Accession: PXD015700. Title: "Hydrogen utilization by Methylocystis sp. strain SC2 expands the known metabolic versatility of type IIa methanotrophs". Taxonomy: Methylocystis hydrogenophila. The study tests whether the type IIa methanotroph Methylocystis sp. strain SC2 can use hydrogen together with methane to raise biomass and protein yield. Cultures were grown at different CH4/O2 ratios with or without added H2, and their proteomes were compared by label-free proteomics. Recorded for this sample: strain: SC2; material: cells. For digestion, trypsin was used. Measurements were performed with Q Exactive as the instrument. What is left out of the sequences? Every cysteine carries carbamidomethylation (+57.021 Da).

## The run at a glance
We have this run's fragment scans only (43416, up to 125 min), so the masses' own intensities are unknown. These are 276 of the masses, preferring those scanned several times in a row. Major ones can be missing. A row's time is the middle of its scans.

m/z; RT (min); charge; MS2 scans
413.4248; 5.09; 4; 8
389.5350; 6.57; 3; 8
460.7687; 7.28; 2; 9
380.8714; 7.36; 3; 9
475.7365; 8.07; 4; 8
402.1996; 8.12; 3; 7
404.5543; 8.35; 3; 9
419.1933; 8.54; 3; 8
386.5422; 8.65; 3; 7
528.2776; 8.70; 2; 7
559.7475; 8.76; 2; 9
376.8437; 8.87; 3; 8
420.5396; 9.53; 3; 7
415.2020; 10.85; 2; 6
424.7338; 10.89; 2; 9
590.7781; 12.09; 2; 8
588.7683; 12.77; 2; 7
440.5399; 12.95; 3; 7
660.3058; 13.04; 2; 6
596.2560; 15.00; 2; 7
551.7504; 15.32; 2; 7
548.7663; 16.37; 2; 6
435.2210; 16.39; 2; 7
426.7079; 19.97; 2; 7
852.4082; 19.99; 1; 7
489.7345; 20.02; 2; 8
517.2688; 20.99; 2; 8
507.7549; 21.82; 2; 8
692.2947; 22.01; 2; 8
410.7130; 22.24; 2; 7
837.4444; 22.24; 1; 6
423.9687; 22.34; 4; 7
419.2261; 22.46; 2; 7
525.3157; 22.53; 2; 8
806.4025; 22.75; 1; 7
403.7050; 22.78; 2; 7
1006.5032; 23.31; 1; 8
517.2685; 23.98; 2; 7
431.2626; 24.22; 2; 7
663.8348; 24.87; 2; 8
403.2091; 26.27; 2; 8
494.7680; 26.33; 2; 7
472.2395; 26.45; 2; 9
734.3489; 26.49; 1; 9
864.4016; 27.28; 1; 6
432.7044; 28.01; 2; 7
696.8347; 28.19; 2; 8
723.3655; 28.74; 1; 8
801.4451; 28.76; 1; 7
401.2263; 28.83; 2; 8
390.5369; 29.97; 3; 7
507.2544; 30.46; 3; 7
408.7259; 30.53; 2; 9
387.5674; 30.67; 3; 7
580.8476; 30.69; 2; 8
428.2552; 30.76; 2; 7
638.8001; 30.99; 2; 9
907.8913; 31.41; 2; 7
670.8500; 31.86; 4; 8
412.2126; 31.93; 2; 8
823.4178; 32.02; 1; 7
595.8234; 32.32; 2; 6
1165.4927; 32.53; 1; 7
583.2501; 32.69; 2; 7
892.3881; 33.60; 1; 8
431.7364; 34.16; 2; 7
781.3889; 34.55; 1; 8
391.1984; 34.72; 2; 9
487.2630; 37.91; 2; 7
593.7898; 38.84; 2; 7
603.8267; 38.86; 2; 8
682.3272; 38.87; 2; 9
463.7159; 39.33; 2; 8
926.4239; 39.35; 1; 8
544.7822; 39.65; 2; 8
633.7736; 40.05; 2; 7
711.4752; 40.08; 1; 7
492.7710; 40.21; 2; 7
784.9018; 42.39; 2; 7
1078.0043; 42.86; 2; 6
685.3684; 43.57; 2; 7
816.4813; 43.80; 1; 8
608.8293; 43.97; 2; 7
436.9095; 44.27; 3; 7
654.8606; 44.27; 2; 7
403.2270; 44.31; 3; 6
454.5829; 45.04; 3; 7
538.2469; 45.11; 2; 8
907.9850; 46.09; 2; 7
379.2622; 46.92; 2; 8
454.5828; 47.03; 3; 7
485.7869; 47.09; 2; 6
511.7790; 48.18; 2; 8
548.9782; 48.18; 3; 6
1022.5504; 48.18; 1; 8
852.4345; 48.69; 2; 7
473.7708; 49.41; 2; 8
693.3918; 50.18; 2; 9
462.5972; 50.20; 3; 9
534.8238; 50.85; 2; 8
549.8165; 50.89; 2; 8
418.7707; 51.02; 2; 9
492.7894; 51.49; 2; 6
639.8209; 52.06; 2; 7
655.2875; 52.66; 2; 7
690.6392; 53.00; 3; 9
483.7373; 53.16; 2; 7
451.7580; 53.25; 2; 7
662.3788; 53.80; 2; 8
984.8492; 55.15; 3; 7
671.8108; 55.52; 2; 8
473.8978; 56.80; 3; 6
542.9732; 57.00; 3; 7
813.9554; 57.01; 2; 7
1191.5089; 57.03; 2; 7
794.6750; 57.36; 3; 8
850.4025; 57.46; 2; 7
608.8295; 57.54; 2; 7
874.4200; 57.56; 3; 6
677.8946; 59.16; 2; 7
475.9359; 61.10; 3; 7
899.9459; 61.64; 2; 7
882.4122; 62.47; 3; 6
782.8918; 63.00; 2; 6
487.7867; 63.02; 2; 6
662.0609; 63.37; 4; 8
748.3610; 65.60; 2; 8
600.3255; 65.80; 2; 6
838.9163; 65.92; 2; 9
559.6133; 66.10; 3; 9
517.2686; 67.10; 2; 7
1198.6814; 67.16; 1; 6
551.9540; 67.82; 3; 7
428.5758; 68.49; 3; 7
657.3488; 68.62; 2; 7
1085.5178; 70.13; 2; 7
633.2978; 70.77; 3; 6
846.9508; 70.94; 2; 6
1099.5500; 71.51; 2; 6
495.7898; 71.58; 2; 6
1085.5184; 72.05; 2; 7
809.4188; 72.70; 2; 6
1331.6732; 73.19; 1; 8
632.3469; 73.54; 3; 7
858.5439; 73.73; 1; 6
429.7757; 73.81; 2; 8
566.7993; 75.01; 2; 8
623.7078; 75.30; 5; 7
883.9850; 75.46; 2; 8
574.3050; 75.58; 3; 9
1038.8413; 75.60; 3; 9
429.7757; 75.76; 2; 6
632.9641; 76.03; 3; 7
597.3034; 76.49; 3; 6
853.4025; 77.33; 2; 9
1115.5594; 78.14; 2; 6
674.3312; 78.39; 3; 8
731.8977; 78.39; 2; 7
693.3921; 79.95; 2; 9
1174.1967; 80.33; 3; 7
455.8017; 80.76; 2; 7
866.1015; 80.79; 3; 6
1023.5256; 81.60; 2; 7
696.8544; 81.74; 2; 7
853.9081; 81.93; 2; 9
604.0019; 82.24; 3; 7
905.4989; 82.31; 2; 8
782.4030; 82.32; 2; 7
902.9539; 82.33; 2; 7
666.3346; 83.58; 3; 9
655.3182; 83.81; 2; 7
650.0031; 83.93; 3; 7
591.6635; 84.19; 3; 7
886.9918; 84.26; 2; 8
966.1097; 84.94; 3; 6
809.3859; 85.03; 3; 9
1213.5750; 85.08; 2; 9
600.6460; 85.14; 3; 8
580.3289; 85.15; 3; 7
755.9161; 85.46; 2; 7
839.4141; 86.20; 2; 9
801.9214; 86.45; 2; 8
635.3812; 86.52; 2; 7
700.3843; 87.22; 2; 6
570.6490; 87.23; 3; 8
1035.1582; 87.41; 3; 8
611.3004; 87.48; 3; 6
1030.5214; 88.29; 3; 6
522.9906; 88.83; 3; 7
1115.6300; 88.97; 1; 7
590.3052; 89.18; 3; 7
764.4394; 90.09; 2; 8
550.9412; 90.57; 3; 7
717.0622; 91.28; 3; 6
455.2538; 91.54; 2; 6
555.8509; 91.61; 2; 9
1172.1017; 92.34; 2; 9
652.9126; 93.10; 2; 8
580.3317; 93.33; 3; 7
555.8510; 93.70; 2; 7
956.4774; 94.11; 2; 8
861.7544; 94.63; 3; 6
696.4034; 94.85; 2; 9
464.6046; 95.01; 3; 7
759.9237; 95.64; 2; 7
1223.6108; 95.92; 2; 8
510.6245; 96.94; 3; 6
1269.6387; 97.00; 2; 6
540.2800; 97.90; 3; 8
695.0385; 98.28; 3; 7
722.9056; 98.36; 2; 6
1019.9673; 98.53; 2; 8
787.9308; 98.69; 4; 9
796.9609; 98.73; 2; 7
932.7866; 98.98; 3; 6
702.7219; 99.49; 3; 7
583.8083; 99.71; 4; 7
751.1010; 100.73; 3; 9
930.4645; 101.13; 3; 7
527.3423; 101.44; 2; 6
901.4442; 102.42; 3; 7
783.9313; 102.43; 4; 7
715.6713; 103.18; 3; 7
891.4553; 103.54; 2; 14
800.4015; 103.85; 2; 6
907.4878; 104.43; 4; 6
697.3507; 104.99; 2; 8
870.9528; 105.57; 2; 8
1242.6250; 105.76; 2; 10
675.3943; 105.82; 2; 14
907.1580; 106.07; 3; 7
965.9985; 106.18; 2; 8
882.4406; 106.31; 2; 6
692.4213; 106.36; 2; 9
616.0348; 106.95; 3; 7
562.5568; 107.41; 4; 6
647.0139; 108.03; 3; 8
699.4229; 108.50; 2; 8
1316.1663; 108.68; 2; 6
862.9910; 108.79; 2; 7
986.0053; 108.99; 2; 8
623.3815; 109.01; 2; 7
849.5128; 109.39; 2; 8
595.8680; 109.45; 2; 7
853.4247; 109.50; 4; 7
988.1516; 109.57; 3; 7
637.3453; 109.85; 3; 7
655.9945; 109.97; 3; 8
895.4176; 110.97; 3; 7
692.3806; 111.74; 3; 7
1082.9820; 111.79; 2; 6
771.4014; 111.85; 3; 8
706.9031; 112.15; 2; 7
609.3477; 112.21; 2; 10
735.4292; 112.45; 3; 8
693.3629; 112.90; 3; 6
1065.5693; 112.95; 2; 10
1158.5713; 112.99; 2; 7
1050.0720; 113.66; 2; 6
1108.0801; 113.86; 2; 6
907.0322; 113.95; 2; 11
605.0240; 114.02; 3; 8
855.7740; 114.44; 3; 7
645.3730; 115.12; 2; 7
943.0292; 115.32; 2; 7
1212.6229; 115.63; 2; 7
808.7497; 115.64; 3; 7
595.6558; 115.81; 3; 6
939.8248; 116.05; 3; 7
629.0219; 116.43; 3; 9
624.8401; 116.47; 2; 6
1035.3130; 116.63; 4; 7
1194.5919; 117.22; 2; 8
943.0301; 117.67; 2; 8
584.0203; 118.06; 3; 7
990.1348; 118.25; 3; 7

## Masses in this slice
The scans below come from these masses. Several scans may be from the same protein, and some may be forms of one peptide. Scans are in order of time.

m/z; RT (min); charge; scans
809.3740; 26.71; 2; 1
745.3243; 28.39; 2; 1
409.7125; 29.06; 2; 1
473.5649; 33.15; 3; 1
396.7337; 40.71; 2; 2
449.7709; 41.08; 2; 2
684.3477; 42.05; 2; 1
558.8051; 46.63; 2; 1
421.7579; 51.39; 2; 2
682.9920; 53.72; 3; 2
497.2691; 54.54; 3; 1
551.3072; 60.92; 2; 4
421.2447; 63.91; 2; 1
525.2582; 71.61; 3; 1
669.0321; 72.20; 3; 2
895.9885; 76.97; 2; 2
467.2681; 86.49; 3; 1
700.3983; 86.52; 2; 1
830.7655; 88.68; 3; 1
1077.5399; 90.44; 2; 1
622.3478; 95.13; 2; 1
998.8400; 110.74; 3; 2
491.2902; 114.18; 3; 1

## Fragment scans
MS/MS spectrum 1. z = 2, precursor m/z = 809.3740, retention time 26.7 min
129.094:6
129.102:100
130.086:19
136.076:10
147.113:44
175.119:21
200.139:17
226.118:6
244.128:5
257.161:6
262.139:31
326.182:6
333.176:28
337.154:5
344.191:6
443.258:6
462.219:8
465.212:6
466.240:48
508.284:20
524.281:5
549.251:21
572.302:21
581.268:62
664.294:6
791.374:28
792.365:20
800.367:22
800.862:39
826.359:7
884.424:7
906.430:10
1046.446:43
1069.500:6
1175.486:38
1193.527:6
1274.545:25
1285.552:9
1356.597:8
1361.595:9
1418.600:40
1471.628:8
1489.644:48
Candidate peptides: {"KAGSVEGYNYSEADK": "confident"}
Protein: Cytochrome c family protein (EHO51_06525, A0A3G8M5I0, Methylocystis rosea)
Annotation: y1-H2O at 129.102, y1-NH3 at 130.086, immonium Y at 136.076, y1 at 147.113, b2 at 200.139, y2-H2O at 244.128, b3 at 257.161, y2 at 262.139, b4-H2O at 326.182, y3 at 333.176, b4 at 344.191, b5 at 443.258, y4 at 462.219, y5 at 549.251, b6 at 572.302, prec-H2O(2+) at 800.367, prec-NH3(2+) at 800.862, y7 at 826.359, b9 at 906.430, y9 at 1046.446, b10 at 1069.500, y10 at 1175.486, y11 at 1274.545, b12 at 1285.552, b13 at 1356.597, y12 at 1361.595, y13 at 1418.600, b14 at 1471.628, y14 at 1489.644

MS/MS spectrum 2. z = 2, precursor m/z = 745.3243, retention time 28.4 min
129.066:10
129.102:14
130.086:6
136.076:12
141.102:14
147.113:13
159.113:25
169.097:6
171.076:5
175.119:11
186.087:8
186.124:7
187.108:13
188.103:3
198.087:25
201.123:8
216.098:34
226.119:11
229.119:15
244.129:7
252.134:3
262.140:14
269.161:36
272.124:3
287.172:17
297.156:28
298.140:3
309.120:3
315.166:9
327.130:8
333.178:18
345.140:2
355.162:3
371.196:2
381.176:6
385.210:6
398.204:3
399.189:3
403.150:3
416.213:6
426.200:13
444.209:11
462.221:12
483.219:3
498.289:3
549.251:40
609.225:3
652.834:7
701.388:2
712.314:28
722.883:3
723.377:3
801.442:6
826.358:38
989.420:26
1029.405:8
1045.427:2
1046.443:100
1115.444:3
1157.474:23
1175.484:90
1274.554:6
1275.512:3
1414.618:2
Against scan 1, this peptide measures about 128.10 Da lighter. Recurring here: scan 1's y2, y3, y4, y5, y7, y9, y10 and y11. Shifted by that mass: that scan's b3 to 129.066 (b2 here), b4 to 216.098 (b3 here), b5 to 315.166 (b4 here), b6 to 444.209 (b5 here), b12 to 1157.474 (b11 here).
Candidate peptides: {"AGSVEGYNYSEADK": "confident"}
Protein: Cytochrome c family protein (EHO51_06525, A0A3G8M5I0, Methylocystis rosea)
Annotation: b2 at 129.066, y1-H2O at 129.102, y1-NH3 at 130.086, immonium Y at 136.076, y1 at 147.113, internal-SV-CO at 159.113, internal-SV-H2O at 169.097, internal-SV at 187.108, a3 at 188.103, b3-H2O at 198.087, internal-VE-CO at 201.123, b3 at 216.098, internal-VE at 229.119, y2-H2O at 244.129, y2 at 262.140, a4 at 287.172, b4-H2O at 297.156, b4 at 315.166, y3 at 333.178, a5 at 416.213, b5-H2O at 426.200, b5 at 444.209, y4 at 462.221, b6-H2O at 483.219, y5 at 549.251, y6 at 712.314, y7 at 826.358, y8 at 989.420, y9 at 1046.443, b11 at 1157.474, y10 at 1175.484, y11 at 1274.554

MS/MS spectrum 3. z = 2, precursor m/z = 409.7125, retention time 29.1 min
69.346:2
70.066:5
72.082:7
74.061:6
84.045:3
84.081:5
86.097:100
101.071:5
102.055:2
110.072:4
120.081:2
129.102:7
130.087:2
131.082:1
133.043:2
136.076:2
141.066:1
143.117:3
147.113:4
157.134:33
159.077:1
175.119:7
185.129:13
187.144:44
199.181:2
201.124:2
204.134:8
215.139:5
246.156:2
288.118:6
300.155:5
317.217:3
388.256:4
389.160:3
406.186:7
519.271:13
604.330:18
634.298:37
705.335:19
Candidate peptides: {"LADLCAR": "likely", "IADLCAR": "unlikely"}
The I/L forms fit the peaks equally well.
Protein: PqqA peptide cyclase (pqqE, A0A3G8M614, Methylocystis rosea)
Annotation for the leading candidate: immonium L/I at 86.097, immonium C(cam) at 133.043, a2 at 157.134, y1 at 175.119, b2 at 185.129, y2 at 246.156, b3 at 300.155, y3-NH3 at 389.160, y3 at 406.186, y4 at 519.271, y5 at 634.298, y6 at 705.335

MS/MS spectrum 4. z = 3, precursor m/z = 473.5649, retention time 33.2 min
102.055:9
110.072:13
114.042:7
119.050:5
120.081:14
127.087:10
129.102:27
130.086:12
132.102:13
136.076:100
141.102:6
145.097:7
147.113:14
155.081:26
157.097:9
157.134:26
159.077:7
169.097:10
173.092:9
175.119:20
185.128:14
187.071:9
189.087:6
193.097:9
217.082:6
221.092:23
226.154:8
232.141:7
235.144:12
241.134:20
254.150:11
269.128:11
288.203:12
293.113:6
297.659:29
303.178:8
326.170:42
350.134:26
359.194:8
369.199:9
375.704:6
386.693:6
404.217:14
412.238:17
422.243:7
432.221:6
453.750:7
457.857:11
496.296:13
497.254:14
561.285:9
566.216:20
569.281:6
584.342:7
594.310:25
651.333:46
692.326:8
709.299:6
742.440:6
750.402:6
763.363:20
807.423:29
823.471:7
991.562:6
Candidate peptides: {"YGEYVGVGPGAHGR": "confident"}
Protein: Heme chaperone HemW (F7D13_14255, A0ABX6EKS1, Methylocystis rosea)
Annotation: immonium E at 102.055, immonium H at 110.072, internal-GP-CO at 127.087, internal-VG-CO at 129.102, immonium Y at 136.076, internal-GP at 155.081, internal-VG at 157.097, internal-GE-CO at 159.077, y1 at 175.119, internal-GE at 187.071, a2 at 193.097, b2 at 221.092, y2 at 232.141, internal-VGP at 254.150, internal-EY at 293.113, y6(2+) at 297.659, y7(2+) at 326.170, b3 at 350.134, y3 at 369.199, y8(2+) at 375.704, y9(2+) at 404.217, y10(2+) at 453.750, y5 at 497.254, y6 at 594.310, y7 at 651.333, y8 at 750.402, y9 at 807.423
Apparently also in the isolation window: ATPGVPAPAAPKPDK (3+), giving y1 at 147.113, b2 at 173.092, y3 at 359.194, y5 at 584.342, y8 at 823.471, y10 at 991.562

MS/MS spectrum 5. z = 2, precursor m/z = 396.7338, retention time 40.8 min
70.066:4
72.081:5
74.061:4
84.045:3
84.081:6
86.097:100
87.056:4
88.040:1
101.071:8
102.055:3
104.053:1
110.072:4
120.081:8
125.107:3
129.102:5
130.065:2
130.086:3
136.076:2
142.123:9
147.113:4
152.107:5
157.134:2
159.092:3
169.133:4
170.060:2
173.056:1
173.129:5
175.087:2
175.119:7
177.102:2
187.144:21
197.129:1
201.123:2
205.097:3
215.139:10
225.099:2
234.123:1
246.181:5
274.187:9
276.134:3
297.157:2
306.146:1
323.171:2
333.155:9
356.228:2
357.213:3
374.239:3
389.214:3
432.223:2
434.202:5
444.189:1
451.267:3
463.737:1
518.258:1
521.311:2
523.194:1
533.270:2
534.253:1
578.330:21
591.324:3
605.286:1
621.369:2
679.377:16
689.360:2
Candidate peptides: no peptide assigned

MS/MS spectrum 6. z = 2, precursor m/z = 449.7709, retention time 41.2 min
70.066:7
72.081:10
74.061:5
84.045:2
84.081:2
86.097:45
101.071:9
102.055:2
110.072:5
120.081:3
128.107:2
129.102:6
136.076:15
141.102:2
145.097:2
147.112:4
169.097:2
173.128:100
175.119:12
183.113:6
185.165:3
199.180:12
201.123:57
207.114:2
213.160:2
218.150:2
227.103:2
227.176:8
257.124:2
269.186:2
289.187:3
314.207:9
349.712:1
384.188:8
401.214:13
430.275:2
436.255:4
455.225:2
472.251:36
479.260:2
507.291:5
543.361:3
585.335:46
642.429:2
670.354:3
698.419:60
Candidate peptides: {"TVILAPER": "confident"}
Protein: PqqA peptide cyclase (pqqE, A0A3G8M614, Methylocystis rosea)
Annotation: immonium P at 70.066, immonium V at 72.081, a1 at 74.061, immonium E-H2O at 84.045, immonium L/I at 86.097, immonium E at 102.055, internal-AP-CO at 141.102, internal-AP at 169.097, a2 at 173.128, y1 at 175.119, b2-H2O at 183.113, internal-VI-CO at 185.165, internal-IL-CO at 199.180, b2 at 201.123, internal-VI at 213.160, internal-PE at 227.103, internal-IL at 227.176, b3 at 314.207, y6(2+) at 349.712, y3-NH3 at 384.188, y3 at 401.214, y4-NH3 at 455.225, y4 at 472.251, y5 at 585.335, y6 at 698.419

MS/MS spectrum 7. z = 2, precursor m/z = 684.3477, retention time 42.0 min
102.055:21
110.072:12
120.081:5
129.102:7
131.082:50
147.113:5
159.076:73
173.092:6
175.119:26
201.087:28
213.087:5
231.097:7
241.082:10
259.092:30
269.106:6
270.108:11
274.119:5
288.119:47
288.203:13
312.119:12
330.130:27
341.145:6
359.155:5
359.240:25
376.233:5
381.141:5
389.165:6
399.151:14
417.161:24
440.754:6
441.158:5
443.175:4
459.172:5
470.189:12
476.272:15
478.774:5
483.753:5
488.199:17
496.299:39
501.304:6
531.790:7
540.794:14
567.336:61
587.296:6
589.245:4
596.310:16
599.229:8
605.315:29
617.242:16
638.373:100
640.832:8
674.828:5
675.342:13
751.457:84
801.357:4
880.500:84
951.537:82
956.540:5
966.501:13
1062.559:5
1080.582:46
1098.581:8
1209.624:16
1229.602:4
Candidate peptides: {"SAEEAELAAHAIR": "confident"}
Protein: SDR family oxidoreductase (EHO51_06820, A0A3G8M6N4, Methylocystis rosea)
Annotation: immonium E at 102.055, immonium H at 110.072, a2 at 131.082, b2 at 159.076, internal-AE-CO at 173.092, y1 at 175.119, internal-AE at 201.087, internal-EE-CO at 231.097, internal-EE-H2O at 241.082, internal-EE at 259.092, b3-H2O at 270.108, b3 at 288.119, y2 at 288.203, internal-AEE-H2O at 312.119, internal-AEE at 330.130, y3 at 359.240, y7(2+) at 376.233, a4 at 389.165, b4-H2O at 399.151, b4 at 417.161, y8(2+) at 440.754, internal-EEAE at 459.172, b5-H2O at 470.189, y9(2+) at 476.272, b5 at 488.199, y4 at 496.299, y10-H2O(2+) at 531.790, y10(2+) at 540.794, y5 at 567.336, a6 at 589.245, y11-H2O(2+) at 596.310, b6-H2O at 599.229, y11(2+) at 605.315, b6 at 617.242, y6 at 638.373, y12(2+) at 640.832, prec-H2O(2+) at 675.342, y7 at 751.457, b8 at 801.357, y8 at 880.500, y9 at 951.537, y10-H2O at 1062.559, y10 at 1080.582, y11 at 1209.624

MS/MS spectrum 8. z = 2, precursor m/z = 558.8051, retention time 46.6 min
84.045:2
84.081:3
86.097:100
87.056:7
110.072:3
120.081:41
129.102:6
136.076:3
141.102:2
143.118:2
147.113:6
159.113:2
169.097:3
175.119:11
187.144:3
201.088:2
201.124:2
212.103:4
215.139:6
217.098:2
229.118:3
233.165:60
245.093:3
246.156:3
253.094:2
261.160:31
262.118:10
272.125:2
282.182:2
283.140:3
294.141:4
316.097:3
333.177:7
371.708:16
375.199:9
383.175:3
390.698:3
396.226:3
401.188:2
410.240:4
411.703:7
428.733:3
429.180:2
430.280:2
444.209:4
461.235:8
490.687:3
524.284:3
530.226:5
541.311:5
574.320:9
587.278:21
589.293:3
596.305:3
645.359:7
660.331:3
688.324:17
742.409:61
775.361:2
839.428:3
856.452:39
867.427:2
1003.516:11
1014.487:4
Candidate peptides: {"IFNPALQGEK": "confident"}
Protein: Deoxyribodipyrimidine photo-lyase (F7D13_02120, A0ABX6EDE4, Methylocystis rosea)
Annotation: immonium E-H2O at 84.045, immonium K-NH3 at 84.081, immonium L/I at 86.097, immonium N at 87.056, immonium F at 120.081, y1-H2O at 129.102, internal-PA-CO at 141.102, y1 at 147.113, internal-PA at 169.097, internal-NP at 212.103, a2 at 233.165, b2 at 261.160, internal-FN at 262.118, internal-PAL at 282.182, internal-NPA at 283.140, y3 at 333.177, y7(2+) at 371.708, b3 at 375.199, internal-NPAL at 396.226, internal-PALQ at 410.240, y8(2+) at 428.733, y4-NH3 at 444.209, y4 at 461.235, y5 at 574.320, internal-PALQGE at 596.305, y6 at 645.359, y7 at 742.409, y8-NH3 at 839.428, y8 at 856.452, y9 at 1003.516

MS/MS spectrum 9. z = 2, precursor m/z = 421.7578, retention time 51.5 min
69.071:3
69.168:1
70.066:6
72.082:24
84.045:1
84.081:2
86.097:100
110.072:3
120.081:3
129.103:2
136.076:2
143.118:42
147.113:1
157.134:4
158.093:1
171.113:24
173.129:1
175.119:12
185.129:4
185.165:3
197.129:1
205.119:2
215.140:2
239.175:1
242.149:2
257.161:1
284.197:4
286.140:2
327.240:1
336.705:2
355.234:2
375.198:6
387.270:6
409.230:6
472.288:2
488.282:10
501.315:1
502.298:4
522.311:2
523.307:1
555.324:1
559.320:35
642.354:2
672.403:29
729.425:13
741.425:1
Candidate peptides: {"IGLAIAER": "confident"}
Protein: SDR family oxidoreductase (EHO51_06820, A0A3G8M6N4, Methylocystis rosea)
Annotation: immonium E-H2O at 84.045, immonium L/I at 86.097, a2 at 143.118, internal-LA-CO at 157.134, y1-NH3 at 158.093, b2 at 171.113, y1 at 175.119, internal-LA at 185.129, internal-GLA at 242.149, b3 at 284.197, a4 at 327.240, y6(2+) at 336.705, b4 at 355.234, y3 at 375.198, y4 at 488.282, y5 at 559.320, y6 at 672.403, y7 at 729.425
Apparently also in the isolation window: RLGIDSVIPHR (3+), giving y3 at 409.230, y4 at 522.311, b5 at 555.324, b6 at 642.354, b7 at 741.425

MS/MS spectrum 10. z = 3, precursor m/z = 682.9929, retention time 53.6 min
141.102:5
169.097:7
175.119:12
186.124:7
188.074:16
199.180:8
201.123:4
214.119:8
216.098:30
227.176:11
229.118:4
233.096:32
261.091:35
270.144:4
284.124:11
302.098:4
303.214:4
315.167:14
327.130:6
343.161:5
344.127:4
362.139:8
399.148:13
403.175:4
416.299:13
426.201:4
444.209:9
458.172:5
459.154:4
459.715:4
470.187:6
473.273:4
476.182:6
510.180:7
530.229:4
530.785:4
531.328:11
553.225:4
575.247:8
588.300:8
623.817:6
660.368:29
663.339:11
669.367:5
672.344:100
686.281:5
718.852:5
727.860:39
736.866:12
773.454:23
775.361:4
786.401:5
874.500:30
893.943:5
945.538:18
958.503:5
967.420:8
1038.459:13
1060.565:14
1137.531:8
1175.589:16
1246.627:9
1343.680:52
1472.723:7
Candidate peptides: unidentified

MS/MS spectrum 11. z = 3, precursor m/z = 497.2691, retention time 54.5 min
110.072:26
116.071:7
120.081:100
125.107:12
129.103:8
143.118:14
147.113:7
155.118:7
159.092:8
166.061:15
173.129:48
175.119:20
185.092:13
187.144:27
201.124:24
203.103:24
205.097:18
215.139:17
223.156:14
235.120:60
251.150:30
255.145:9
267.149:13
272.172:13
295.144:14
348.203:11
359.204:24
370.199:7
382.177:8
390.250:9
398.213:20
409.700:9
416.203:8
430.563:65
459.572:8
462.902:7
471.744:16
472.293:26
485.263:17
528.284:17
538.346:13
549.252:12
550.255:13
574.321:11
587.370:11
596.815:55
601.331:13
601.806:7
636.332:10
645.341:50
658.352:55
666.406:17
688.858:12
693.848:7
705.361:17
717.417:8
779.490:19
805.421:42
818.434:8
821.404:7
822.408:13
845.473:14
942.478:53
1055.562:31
Candidate peptides: {"LSPHLHFGELSPR": "confident"}
Protein: Deoxyribodipyrimidine photo-lyase (F7D13_02120, A0ABX6EDE4, Methylocystis rosea)
Annotation: immonium H at 110.072, immonium F at 120.081, a2 at 173.129, y1 at 175.119, internal-SP at 185.092, b2 at 201.124, internal-FG at 205.097, internal-HL-CO at 223.156, internal-PH at 235.120, internal-HL at 251.150, y2-NH3 at 255.145, y2 at 272.172, internal-PHL at 348.203, y3 at 359.204, y10(3+) at 398.213, y11(3+) at 430.563, y12(3+) at 459.572, y8(2+) at 471.744, y4 at 472.293, internal-PHLH at 485.263, y9(2+) at 528.284, y10(2+) at 596.815, y5 at 601.331, y11-H2O(2+) at 636.332, y11(2+) at 645.341, y6 at 658.352, y12(2+) at 688.858, y7 at 805.421, y8 at 942.478, y9 at 1055.562

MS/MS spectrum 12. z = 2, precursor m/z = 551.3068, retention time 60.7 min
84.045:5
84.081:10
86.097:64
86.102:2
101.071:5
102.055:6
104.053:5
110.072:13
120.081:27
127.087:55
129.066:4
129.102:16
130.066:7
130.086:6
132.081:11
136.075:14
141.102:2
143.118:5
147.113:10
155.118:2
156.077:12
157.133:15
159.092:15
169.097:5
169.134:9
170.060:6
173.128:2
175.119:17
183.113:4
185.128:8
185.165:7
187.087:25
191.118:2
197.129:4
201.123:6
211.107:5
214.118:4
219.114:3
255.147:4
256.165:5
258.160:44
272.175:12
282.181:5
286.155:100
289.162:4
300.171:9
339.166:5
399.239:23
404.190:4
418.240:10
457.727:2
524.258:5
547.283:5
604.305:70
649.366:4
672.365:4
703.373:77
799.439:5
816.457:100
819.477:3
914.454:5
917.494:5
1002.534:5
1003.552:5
Candidate peptides: {"VWLVGETAAR": "confident"}
Protein: Deoxyribodipyrimidine photo-lyase (F7D13_02120, A0ABX6EDE4, Methylocystis rosea)
Annotation: immonium E-H2O at 84.045, immonium L/I at 86.097, immonium E at 102.055, immonium W at 159.092, y1 at 175.119, a2 at 258.160, internal-WL-CO at 272.175, b2 at 286.155, internal-WL at 300.171, b3 at 399.239, y4 at 418.240, y5 at 547.283, y6 at 604.305, y7 at 703.373, y8 at 816.457, y9 at 1002.534

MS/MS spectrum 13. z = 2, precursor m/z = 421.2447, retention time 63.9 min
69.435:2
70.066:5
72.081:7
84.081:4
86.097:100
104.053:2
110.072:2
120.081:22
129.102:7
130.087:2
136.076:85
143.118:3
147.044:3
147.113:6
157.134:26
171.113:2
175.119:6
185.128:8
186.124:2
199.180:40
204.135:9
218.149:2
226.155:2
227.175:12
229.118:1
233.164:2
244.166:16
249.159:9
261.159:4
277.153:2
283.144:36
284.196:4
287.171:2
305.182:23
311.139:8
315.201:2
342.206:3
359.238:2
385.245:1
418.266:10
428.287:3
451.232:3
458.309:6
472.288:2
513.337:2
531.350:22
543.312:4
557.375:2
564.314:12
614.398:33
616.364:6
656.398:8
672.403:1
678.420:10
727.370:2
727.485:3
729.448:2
Candidate peptides: {"YFLLTGK": "confident"}
Protein: Heme chaperone HemW (F7D13_14255, A0ABX6EKS1, Methylocystis rosea)
Annotation: immonium K-NH3 at 84.081, immonium L/I at 86.097, immonium F at 120.081, y1-H2O at 129.102, y1-NH3 at 130.087, immonium Y at 136.076, y1 at 147.113, y2-H2O at 186.124, internal-LL-CO at 199.180, y2 at 204.135, internal-LL at 227.175, internal-FL-CO at 233.164, internal-FL at 261.159, a2 at 283.144, y3-H2O at 287.171, y3 at 305.182, b2 at 311.139, internal-LLTG at 385.245, y4 at 418.266, y5-H2O at 513.337, y5 at 531.350, y6 at 678.420

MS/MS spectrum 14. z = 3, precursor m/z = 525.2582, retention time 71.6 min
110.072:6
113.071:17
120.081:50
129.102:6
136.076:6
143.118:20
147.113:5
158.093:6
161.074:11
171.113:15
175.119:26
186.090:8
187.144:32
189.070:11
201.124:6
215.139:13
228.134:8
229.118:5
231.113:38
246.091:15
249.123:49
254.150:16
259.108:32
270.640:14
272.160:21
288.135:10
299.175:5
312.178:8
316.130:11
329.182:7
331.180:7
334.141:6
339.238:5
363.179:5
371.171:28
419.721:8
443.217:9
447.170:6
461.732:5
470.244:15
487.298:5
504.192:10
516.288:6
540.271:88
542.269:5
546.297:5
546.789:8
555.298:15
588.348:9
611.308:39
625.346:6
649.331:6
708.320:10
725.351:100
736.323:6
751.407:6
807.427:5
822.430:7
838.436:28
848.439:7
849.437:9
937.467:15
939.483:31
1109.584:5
Candidate peptides: {"EFGMGLTINAPMHR": "confident"}
Protein: PqqA peptide cyclase (pqqE, A0A3G8M614, Methylocystis rosea)
Annotation: immonium H at 110.072, immonium F at 120.081, internal-GL-CO at 143.118, y1-NH3 at 158.093, internal-GM-CO at 161.074, internal-GL at 171.113, y1 at 175.119, internal-LT-CO at 187.144, internal-GM at 189.070, internal-LT at 215.139, internal-IN at 228.134, internal-GMG at 246.091, a2 at 249.123, internal-GLT-H2O at 254.150, b2-H2O at 259.108, y4(2+) at 270.640, internal-GLT at 272.160, y2 at 312.178, b3-H2O at 316.130, internal-TIN at 329.182, b3 at 334.141, y6(2+) at 363.179, y7(2+) at 419.721, y3 at 443.217, b4-H2O at 447.170, y8-NH3(2+) at 461.732, y8(2+) at 470.244, b5-H2O at 504.192, y4 at 540.271, y10-H2O(2+) at 546.297, y10-NH3(2+) at 546.789, y10(2+) at 555.298, y5 at 611.308, y12(2+) at 649.331, y6-NH3 at 708.320, y6 at 725.351, y7 at 838.436, y8 at 939.483, y10 at 1109.584

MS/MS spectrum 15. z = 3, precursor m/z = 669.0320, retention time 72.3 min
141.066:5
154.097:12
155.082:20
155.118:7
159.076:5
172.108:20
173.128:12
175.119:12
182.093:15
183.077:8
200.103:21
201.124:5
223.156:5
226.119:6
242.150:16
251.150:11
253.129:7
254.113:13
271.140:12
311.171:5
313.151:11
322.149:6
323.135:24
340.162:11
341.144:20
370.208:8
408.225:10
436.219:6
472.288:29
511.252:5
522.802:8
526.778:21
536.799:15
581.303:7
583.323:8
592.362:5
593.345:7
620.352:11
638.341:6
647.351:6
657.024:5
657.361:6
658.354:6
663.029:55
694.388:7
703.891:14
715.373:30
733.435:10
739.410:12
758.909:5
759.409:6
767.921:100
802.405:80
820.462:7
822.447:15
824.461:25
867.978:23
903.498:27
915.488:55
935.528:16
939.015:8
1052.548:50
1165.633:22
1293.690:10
Candidate peptides: {"QAASIGALQLHLSGGEPTVR": "confident"}
Protein: PqqA peptide cyclase (pqqE, A0A3G8M614, Methylocystis rosea)
Annotation: internal-AS-H2O at 141.066, internal-AS at 159.076, a2 at 172.108, internal-SI-CO at 173.128, y1 at 175.119, b2-H2O at 182.093, b2-NH3 at 183.077, b2 at 200.103, internal-SI at 201.124, internal-LH-CO at 223.156, internal-LQ at 242.150, internal-LH at 251.150, b3-H2O at 253.129, b3-NH3 at 254.113, b3 at 271.140, b4-H2O at 340.162, b4-NH3 at 341.144, internal-GALQ at 370.208, y4 at 472.288, b6-NH3 at 511.252, y10(2+) at 526.778, b11-H2O(2+) at 536.799, b7-H2O at 581.303, y11(2+) at 583.323, b12-H2O(2+) at 593.345, y12-H2O(2+) at 638.341, y12(2+) at 647.351, y6 at 658.354, prec-H2O(3+) at 663.029, b8-H2O at 694.388, y13(2+) at 703.891, y7 at 715.373, y14(2+) at 739.410, y15-H2O(2+) at 758.909, y15-NH3(2+) at 759.409, y15(2+) at 767.921, y8 at 802.405, b9-H2O at 822.447, y16(2+) at 824.461, y17(2+) at 867.978, y18(2+) at 903.498, y9 at 915.488, b10-H2O at 935.528, y19(2+) at 939.015, y10 at 1052.548, y11 at 1165.633, y12 at 1293.690

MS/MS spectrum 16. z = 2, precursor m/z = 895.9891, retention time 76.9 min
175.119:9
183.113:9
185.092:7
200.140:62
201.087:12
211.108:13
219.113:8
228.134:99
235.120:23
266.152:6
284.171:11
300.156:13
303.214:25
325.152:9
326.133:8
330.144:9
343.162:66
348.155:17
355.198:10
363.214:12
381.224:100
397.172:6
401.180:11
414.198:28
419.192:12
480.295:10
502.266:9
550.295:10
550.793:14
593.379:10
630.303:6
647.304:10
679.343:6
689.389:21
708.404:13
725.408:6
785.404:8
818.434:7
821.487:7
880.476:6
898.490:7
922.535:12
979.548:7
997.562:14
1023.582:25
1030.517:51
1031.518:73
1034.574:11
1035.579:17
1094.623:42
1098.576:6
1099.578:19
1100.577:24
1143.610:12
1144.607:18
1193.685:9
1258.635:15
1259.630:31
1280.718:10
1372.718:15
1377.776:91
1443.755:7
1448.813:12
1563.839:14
Candidate peptides: unknown
A peptide near this m/z would explain some peaks: EAFALDLPDETIGDKR (2+), giving y1 at 175.119, b2 at 201.087, y2 at 303.214, b3 at 348.155, b4 at 419.192, b6 at 647.304, y6 at 689.389, y7 at 818.434, y9 at 1030.517, y11 at 1258.635

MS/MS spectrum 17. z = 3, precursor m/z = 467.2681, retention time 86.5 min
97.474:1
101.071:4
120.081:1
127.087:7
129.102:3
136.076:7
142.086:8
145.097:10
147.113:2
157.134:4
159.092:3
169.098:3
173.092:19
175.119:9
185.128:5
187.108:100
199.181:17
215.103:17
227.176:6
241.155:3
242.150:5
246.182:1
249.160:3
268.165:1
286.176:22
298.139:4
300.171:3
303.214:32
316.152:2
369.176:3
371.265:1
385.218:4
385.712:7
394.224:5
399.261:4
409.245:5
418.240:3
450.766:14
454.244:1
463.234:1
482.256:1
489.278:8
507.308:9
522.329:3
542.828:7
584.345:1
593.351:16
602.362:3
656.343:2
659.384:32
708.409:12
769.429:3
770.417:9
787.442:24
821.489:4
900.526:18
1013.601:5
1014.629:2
Candidate peptides: {"DVTALLQGLADKR": "confident"}
Protein: PqqA peptide cyclase (pqqE, A0A3G8M614, Methylocystis rosea)
Annotation: immonium Q at 101.071, internal-TA-CO at 145.097, internal-AL-CO at 157.134, internal-TA at 173.092, y1 at 175.119, internal-AL at 185.128, a2 at 187.108, internal-LL-CO at 199.181, b2 at 215.103, internal-LL at 227.176, internal-LQ at 242.150, internal-TAL-H2O at 268.165, internal-TAL at 286.176, b3-H2O at 298.139, y2 at 303.214, b3 at 316.152, b4-H2O at 369.176, y7-H2O(2+) at 385.218, y7-NH3(2+) at 385.712, y7(2+) at 394.224, internal-TALL at 399.261, y3 at 418.240, y8(2+) at 450.766, b5-H2O at 482.256, y4 at 489.278, y9(2+) at 507.308, y10(2+) at 542.828, y5-H2O at 584.345, y11(2+) at 593.351, y5 at 602.362, y6 at 659.384, y7-H2O at 769.429, y7-NH3 at 770.417, y7 at 787.442, y8 at 900.526, y9 at 1013.601

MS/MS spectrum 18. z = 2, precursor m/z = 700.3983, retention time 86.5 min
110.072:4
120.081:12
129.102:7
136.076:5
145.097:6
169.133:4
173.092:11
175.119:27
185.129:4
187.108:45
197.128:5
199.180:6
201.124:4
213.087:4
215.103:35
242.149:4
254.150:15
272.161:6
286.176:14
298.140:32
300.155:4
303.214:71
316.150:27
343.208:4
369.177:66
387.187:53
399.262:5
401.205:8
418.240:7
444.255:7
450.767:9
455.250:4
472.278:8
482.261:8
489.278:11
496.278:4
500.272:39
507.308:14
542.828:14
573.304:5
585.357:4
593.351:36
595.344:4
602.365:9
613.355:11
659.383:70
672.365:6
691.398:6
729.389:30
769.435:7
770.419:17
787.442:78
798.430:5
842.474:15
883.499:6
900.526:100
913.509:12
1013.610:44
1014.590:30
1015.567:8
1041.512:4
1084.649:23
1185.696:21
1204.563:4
Same neutral mass as scan 17, at another charge and at about the same time. The peaks in common include scan 17's y6, y7, y8, y8(2+), y9, y9(2+), y10(2+) and y11(2+).
Candidate peptides: {"DVTALLQGLADKR": "confident"}
Protein: PqqA peptide cyclase (pqqE, A0A3G8M614, Methylocystis rosea)
Annotation: internal-TA-CO at 145.097, internal-TA at 173.092, y1 at 175.119, internal-AL at 185.129, a2 at 187.108, internal-VT at 201.124, b2 at 215.103, internal-LQ at 242.149, internal-VTA-H2O at 254.150, internal-VTA at 272.161, internal-TAL at 286.176, b3-H2O at 298.140, internal-LAD at 300.155, y2 at 303.214, b3 at 316.150, b4-H2O at 369.177, b4 at 387.187, internal-TALL at 399.262, y3 at 418.240, y8(2+) at 450.767, a5 at 472.278, b5-H2O at 482.261, y4 at 489.278, b5 at 500.272, y9(2+) at 507.308, y10(2+) at 542.828, a6 at 585.357, y11(2+) at 593.351, b6-H2O at 595.344, y5 at 602.365, b6 at 613.355, y6 at 659.383, prec-H2O(2+) at 691.398, y7-H2O at 769.435, y7-NH3 at 770.419, y7 at 787.442, b8 at 798.430, y8-NH3 at 883.499, y8 at 900.526, y9 at 1013.610, y10 at 1084.649, y11 at 1185.696

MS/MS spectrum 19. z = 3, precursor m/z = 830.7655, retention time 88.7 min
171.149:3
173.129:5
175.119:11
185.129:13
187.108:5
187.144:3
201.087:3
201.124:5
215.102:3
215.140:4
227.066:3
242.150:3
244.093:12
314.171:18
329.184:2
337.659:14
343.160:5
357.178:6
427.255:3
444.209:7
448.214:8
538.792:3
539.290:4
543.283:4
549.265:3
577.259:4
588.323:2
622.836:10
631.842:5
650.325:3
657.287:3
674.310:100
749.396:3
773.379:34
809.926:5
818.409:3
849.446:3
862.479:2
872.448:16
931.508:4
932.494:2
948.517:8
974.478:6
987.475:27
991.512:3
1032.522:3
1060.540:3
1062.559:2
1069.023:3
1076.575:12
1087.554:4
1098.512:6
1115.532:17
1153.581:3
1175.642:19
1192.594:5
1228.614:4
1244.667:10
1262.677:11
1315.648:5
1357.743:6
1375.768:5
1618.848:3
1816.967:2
Candidate peptides: {"LAEIGLDHVQVSIQDVVPESADR": "confident"}
Protein: PqqA peptide cyclase (pqqE, A0A3G8M614, Methylocystis rosea)
Annotation: internal-SI-CO at 173.129, y1 at 175.119, b2 at 185.129, internal-VS at 187.108, internal-AE at 201.087, internal-SI at 201.124, internal-DV at 215.102, internal-IQ at 242.150, internal-QD at 244.093, b3 at 314.171, internal-SIQ at 329.184, y6(2+) at 337.659, internal-QDV at 343.160, internal-IQD at 357.178, b4 at 427.255, internal-SIQD at 444.209, y4 at 448.214, b10(2+) at 538.792, y10-H2O(2+) at 549.265, y5 at 577.259, b11(2+) at 588.323, b12-H2O(2+) at 622.836, b12(2+) at 631.842, y6-NH3 at 657.287, y6 at 674.310, y7 at 773.379, b15(2+) at 809.926, b8 at 849.446, y8 at 872.448, b9 at 948.517, y9 at 987.475, y19(2+) at 1032.522, b10 at 1076.575, y10-NH3 at 1098.512, y10 at 1115.532, y21(2+) at 1153.581, b11 at 1175.642, y11 at 1228.614, b12-H2O at 1244.667, b12 at 1262.677, y12 at 1315.648, b13-H2O at 1357.743, b13 at 1375.768, b15 at 1618.848, b17 at 1816.967

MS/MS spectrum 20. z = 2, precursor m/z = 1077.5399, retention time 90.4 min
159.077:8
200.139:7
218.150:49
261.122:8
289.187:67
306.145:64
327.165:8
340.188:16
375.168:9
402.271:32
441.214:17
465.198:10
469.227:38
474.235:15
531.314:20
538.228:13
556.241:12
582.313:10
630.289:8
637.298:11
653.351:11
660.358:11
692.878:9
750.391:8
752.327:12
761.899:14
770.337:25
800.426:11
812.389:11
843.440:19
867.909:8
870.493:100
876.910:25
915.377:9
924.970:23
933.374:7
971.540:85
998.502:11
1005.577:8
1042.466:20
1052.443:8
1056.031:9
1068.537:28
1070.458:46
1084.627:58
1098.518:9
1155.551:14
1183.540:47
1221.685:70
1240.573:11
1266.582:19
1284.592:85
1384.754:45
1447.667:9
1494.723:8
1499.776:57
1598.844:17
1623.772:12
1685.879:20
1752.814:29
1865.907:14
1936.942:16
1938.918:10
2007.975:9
Candidate peptides: not identified

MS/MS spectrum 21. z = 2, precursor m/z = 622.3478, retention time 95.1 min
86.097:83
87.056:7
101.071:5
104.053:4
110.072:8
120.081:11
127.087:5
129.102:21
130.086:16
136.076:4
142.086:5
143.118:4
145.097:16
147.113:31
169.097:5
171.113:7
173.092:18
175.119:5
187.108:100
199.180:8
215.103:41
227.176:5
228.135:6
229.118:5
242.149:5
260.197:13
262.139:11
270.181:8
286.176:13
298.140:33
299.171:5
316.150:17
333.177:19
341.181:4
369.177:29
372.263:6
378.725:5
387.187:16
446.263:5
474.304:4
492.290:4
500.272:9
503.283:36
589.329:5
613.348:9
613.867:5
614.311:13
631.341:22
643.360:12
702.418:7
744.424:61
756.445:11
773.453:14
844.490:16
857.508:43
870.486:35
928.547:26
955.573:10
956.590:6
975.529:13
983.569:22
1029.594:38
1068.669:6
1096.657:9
Against scan 18, this peptide measures about 156.10 Da lighter. Recurring here: scan 18's b2, b3, b4 and b5. Moved by the same mass: that scan's y2 to 147.113 (y1 here), y3 to 262.139 (y2 here), y4 to 333.177 (y3 here), y5 to 446.263 (y4 here), y6 to 503.283 (y5 here).
Candidate peptides: {"DVTALLQGLADK": "confident"}
Protein: PqqA peptide cyclase (pqqE, A0A3G8M614, Methylocystis rosea)
Annotation: immonium L/I at 86.097, immonium Q at 101.071, y1-H2O at 129.102, y1-NH3 at 130.086, internal-GL-CO at 143.118, internal-TA-CO at 145.097, y1 at 147.113, internal-GL at 171.113, internal-TA at 173.092, a2 at 187.108, internal-LL-CO at 199.180, b2 at 215.103, internal-LL at 227.176, internal-LQ at 242.149, y2 at 262.139, internal-TAL at 286.176, b3-H2O at 298.140, internal-LQG at 299.171, b3 at 316.150, y3 at 333.177, b4-H2O at 369.177, b4 at 387.187, y4 at 446.263, b5 at 500.272, y5 at 503.283, y6-NH3 at 614.311, y6 at 631.341, y7 at 744.424, y8 at 857.508, y9 at 928.547, y10 at 1029.594

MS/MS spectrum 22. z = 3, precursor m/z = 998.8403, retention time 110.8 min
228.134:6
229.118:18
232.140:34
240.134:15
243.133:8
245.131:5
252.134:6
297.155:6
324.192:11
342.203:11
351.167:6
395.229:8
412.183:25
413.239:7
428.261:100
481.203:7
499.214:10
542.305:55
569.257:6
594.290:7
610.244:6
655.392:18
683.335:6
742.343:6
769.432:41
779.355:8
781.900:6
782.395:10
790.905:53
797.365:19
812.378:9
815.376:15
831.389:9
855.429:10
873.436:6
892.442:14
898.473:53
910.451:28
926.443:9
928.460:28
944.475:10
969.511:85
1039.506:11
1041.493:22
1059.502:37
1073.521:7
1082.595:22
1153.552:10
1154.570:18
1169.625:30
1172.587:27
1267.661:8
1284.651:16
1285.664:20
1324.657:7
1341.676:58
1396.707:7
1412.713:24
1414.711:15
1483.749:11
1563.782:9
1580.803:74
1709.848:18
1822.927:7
Candidate peptides: unknown

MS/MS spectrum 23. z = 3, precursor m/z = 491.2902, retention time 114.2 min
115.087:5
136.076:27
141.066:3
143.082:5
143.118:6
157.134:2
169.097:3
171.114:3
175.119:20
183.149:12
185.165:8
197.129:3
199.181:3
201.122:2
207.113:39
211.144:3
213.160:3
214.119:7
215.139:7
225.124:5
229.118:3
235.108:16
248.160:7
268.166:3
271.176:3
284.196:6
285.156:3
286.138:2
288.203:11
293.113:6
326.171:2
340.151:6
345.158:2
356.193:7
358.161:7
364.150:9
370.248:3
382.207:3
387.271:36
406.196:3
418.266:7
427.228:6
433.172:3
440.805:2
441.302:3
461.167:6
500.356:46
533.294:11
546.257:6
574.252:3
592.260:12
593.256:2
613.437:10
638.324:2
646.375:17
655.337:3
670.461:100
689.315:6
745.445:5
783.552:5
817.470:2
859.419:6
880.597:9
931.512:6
Candidate peptides: {"AYELDPIGLIVLR": "confident"}
Protein: PqqA peptide cyclase (pqqE, A0A3G8M614, Methylocystis rosea)
Annotation: immonium Y at 136.076, internal-IG-CO at 143.118, internal-IG at 171.114, y1 at 175.119, internal-PI-CO at 183.149, internal-IV-CO at 185.165, internal-LD-CO at 201.122, a2 at 207.113, internal-PI at 211.144, internal-IV at 213.160, internal-LD at 229.118, b2 at 235.108, internal-PIG at 268.166, y2-NH3 at 271.176, internal-IGL at 284.196, y2 at 288.203, internal-YE at 293.113, internal-LDP at 326.171, internal-ELD-H2O at 340.151, internal-ELD at 358.161, b3 at 364.150, y3-NH3 at 370.248, y3 at 387.271, internal-YEL at 406.196, y8(2+) at 440.805, y4 at 500.356, b5-H2O at 574.252, b5 at 592.260, y5 at 613.437, y6 at 670.461, b6 at 689.315, y7 at 783.552, b8 at 859.419, y8 at 880.597

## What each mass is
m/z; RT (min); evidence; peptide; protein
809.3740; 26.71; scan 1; KAGSVEGYNYSEADK; Cytochrome c family protein (A0A3G8M5I0)
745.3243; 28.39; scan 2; AGSVEGYNYSEADK; Cytochrome c family protein (A0A3G8M5I0)
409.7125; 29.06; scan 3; LADLCAR (I or L uncertain); pqqE
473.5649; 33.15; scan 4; YGEYVGVGPGAHGR; Heme chaperone HemW (A0ABX6EKS1)
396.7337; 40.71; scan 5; not assigned; -
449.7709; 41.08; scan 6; TVILAPER; pqqE
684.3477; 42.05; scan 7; SAEEAELAAHAIR; SDR family oxidoreductase (A0A3G8M6N4)
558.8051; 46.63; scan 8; IFNPALQGEK; Deoxyribodipyrimidine photo-lyase (A0ABX6EDE4)
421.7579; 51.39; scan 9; IGLAIAER; SDR family oxidoreductase (A0A3G8M6N4)
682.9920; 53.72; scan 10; not assigned; -
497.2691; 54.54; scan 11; LSPHLHFGELSPR; Deoxyribodipyrimidine photo-lyase (A0ABX6EDE4)
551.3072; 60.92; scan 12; VWLVGETAAR; Deoxyribodipyrimidine photo-lyase (A0ABX6EDE4)
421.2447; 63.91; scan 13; YFLLTGK; Heme chaperone HemW (A0ABX6EKS1)
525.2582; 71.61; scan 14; EFGMGLTINAPMHR; pqqE
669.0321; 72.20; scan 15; QAASIGALQLHLSGGEPTVR; pqqE
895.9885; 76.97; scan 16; not assigned; -
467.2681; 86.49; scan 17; DVTALLQGLADKR; pqqE
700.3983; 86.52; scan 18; DVTALLQGLADKR; pqqE
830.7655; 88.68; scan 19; LAEIGLDHVQVSIQDVVPESADR; pqqE
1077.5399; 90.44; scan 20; not assigned; -
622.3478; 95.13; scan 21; DVTALLQGLADK; pqqE
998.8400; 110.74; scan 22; not assigned; -
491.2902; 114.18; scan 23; AYELDPIGLIVLR; pqqE

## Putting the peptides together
- Scans 1 and 2: 2 peptides of Cytochrome c family protein (EHO51_06525, A0A3G8M5I0, Methylocystis rosea). These scans cover residues 63-77 of its 132 residues.
- Scans 3, 6, 14, 15, 17, 18, 19, 21 and 23: 8 peptides of PqqA peptide cyclase (pqqE, A0A3G8M614, Methylocystis rosea). These scans cover residues 34-54, 62-68, 83-95, 165-184, 218-240 and 260-273 of its 490 residues.
- Scans 4 and 13: 2 peptides of Heme chaperone HemW (F7D13_14255, A0ABX6EKS1, Methylocystis rosea). These scans cover residues 266-279 and 340-346 of its 389 residues.
- Scans 7 and 9: 2 peptides of SDR family oxidoreductase (EHO51_06820, A0A3G8M6N4, Methylocystis rosea). These scans cover residues 21-28 and 44-56 of its 257 residues.
- Scans 8, 11 and 12: 3 peptides of Deoxyribodipyrimidine photo-lyase (F7D13_02120, A0ABX6EDE4, Methylocystis rosea). These scans cover residues 203-212, 241-253 and 396-405 of its 480 residues.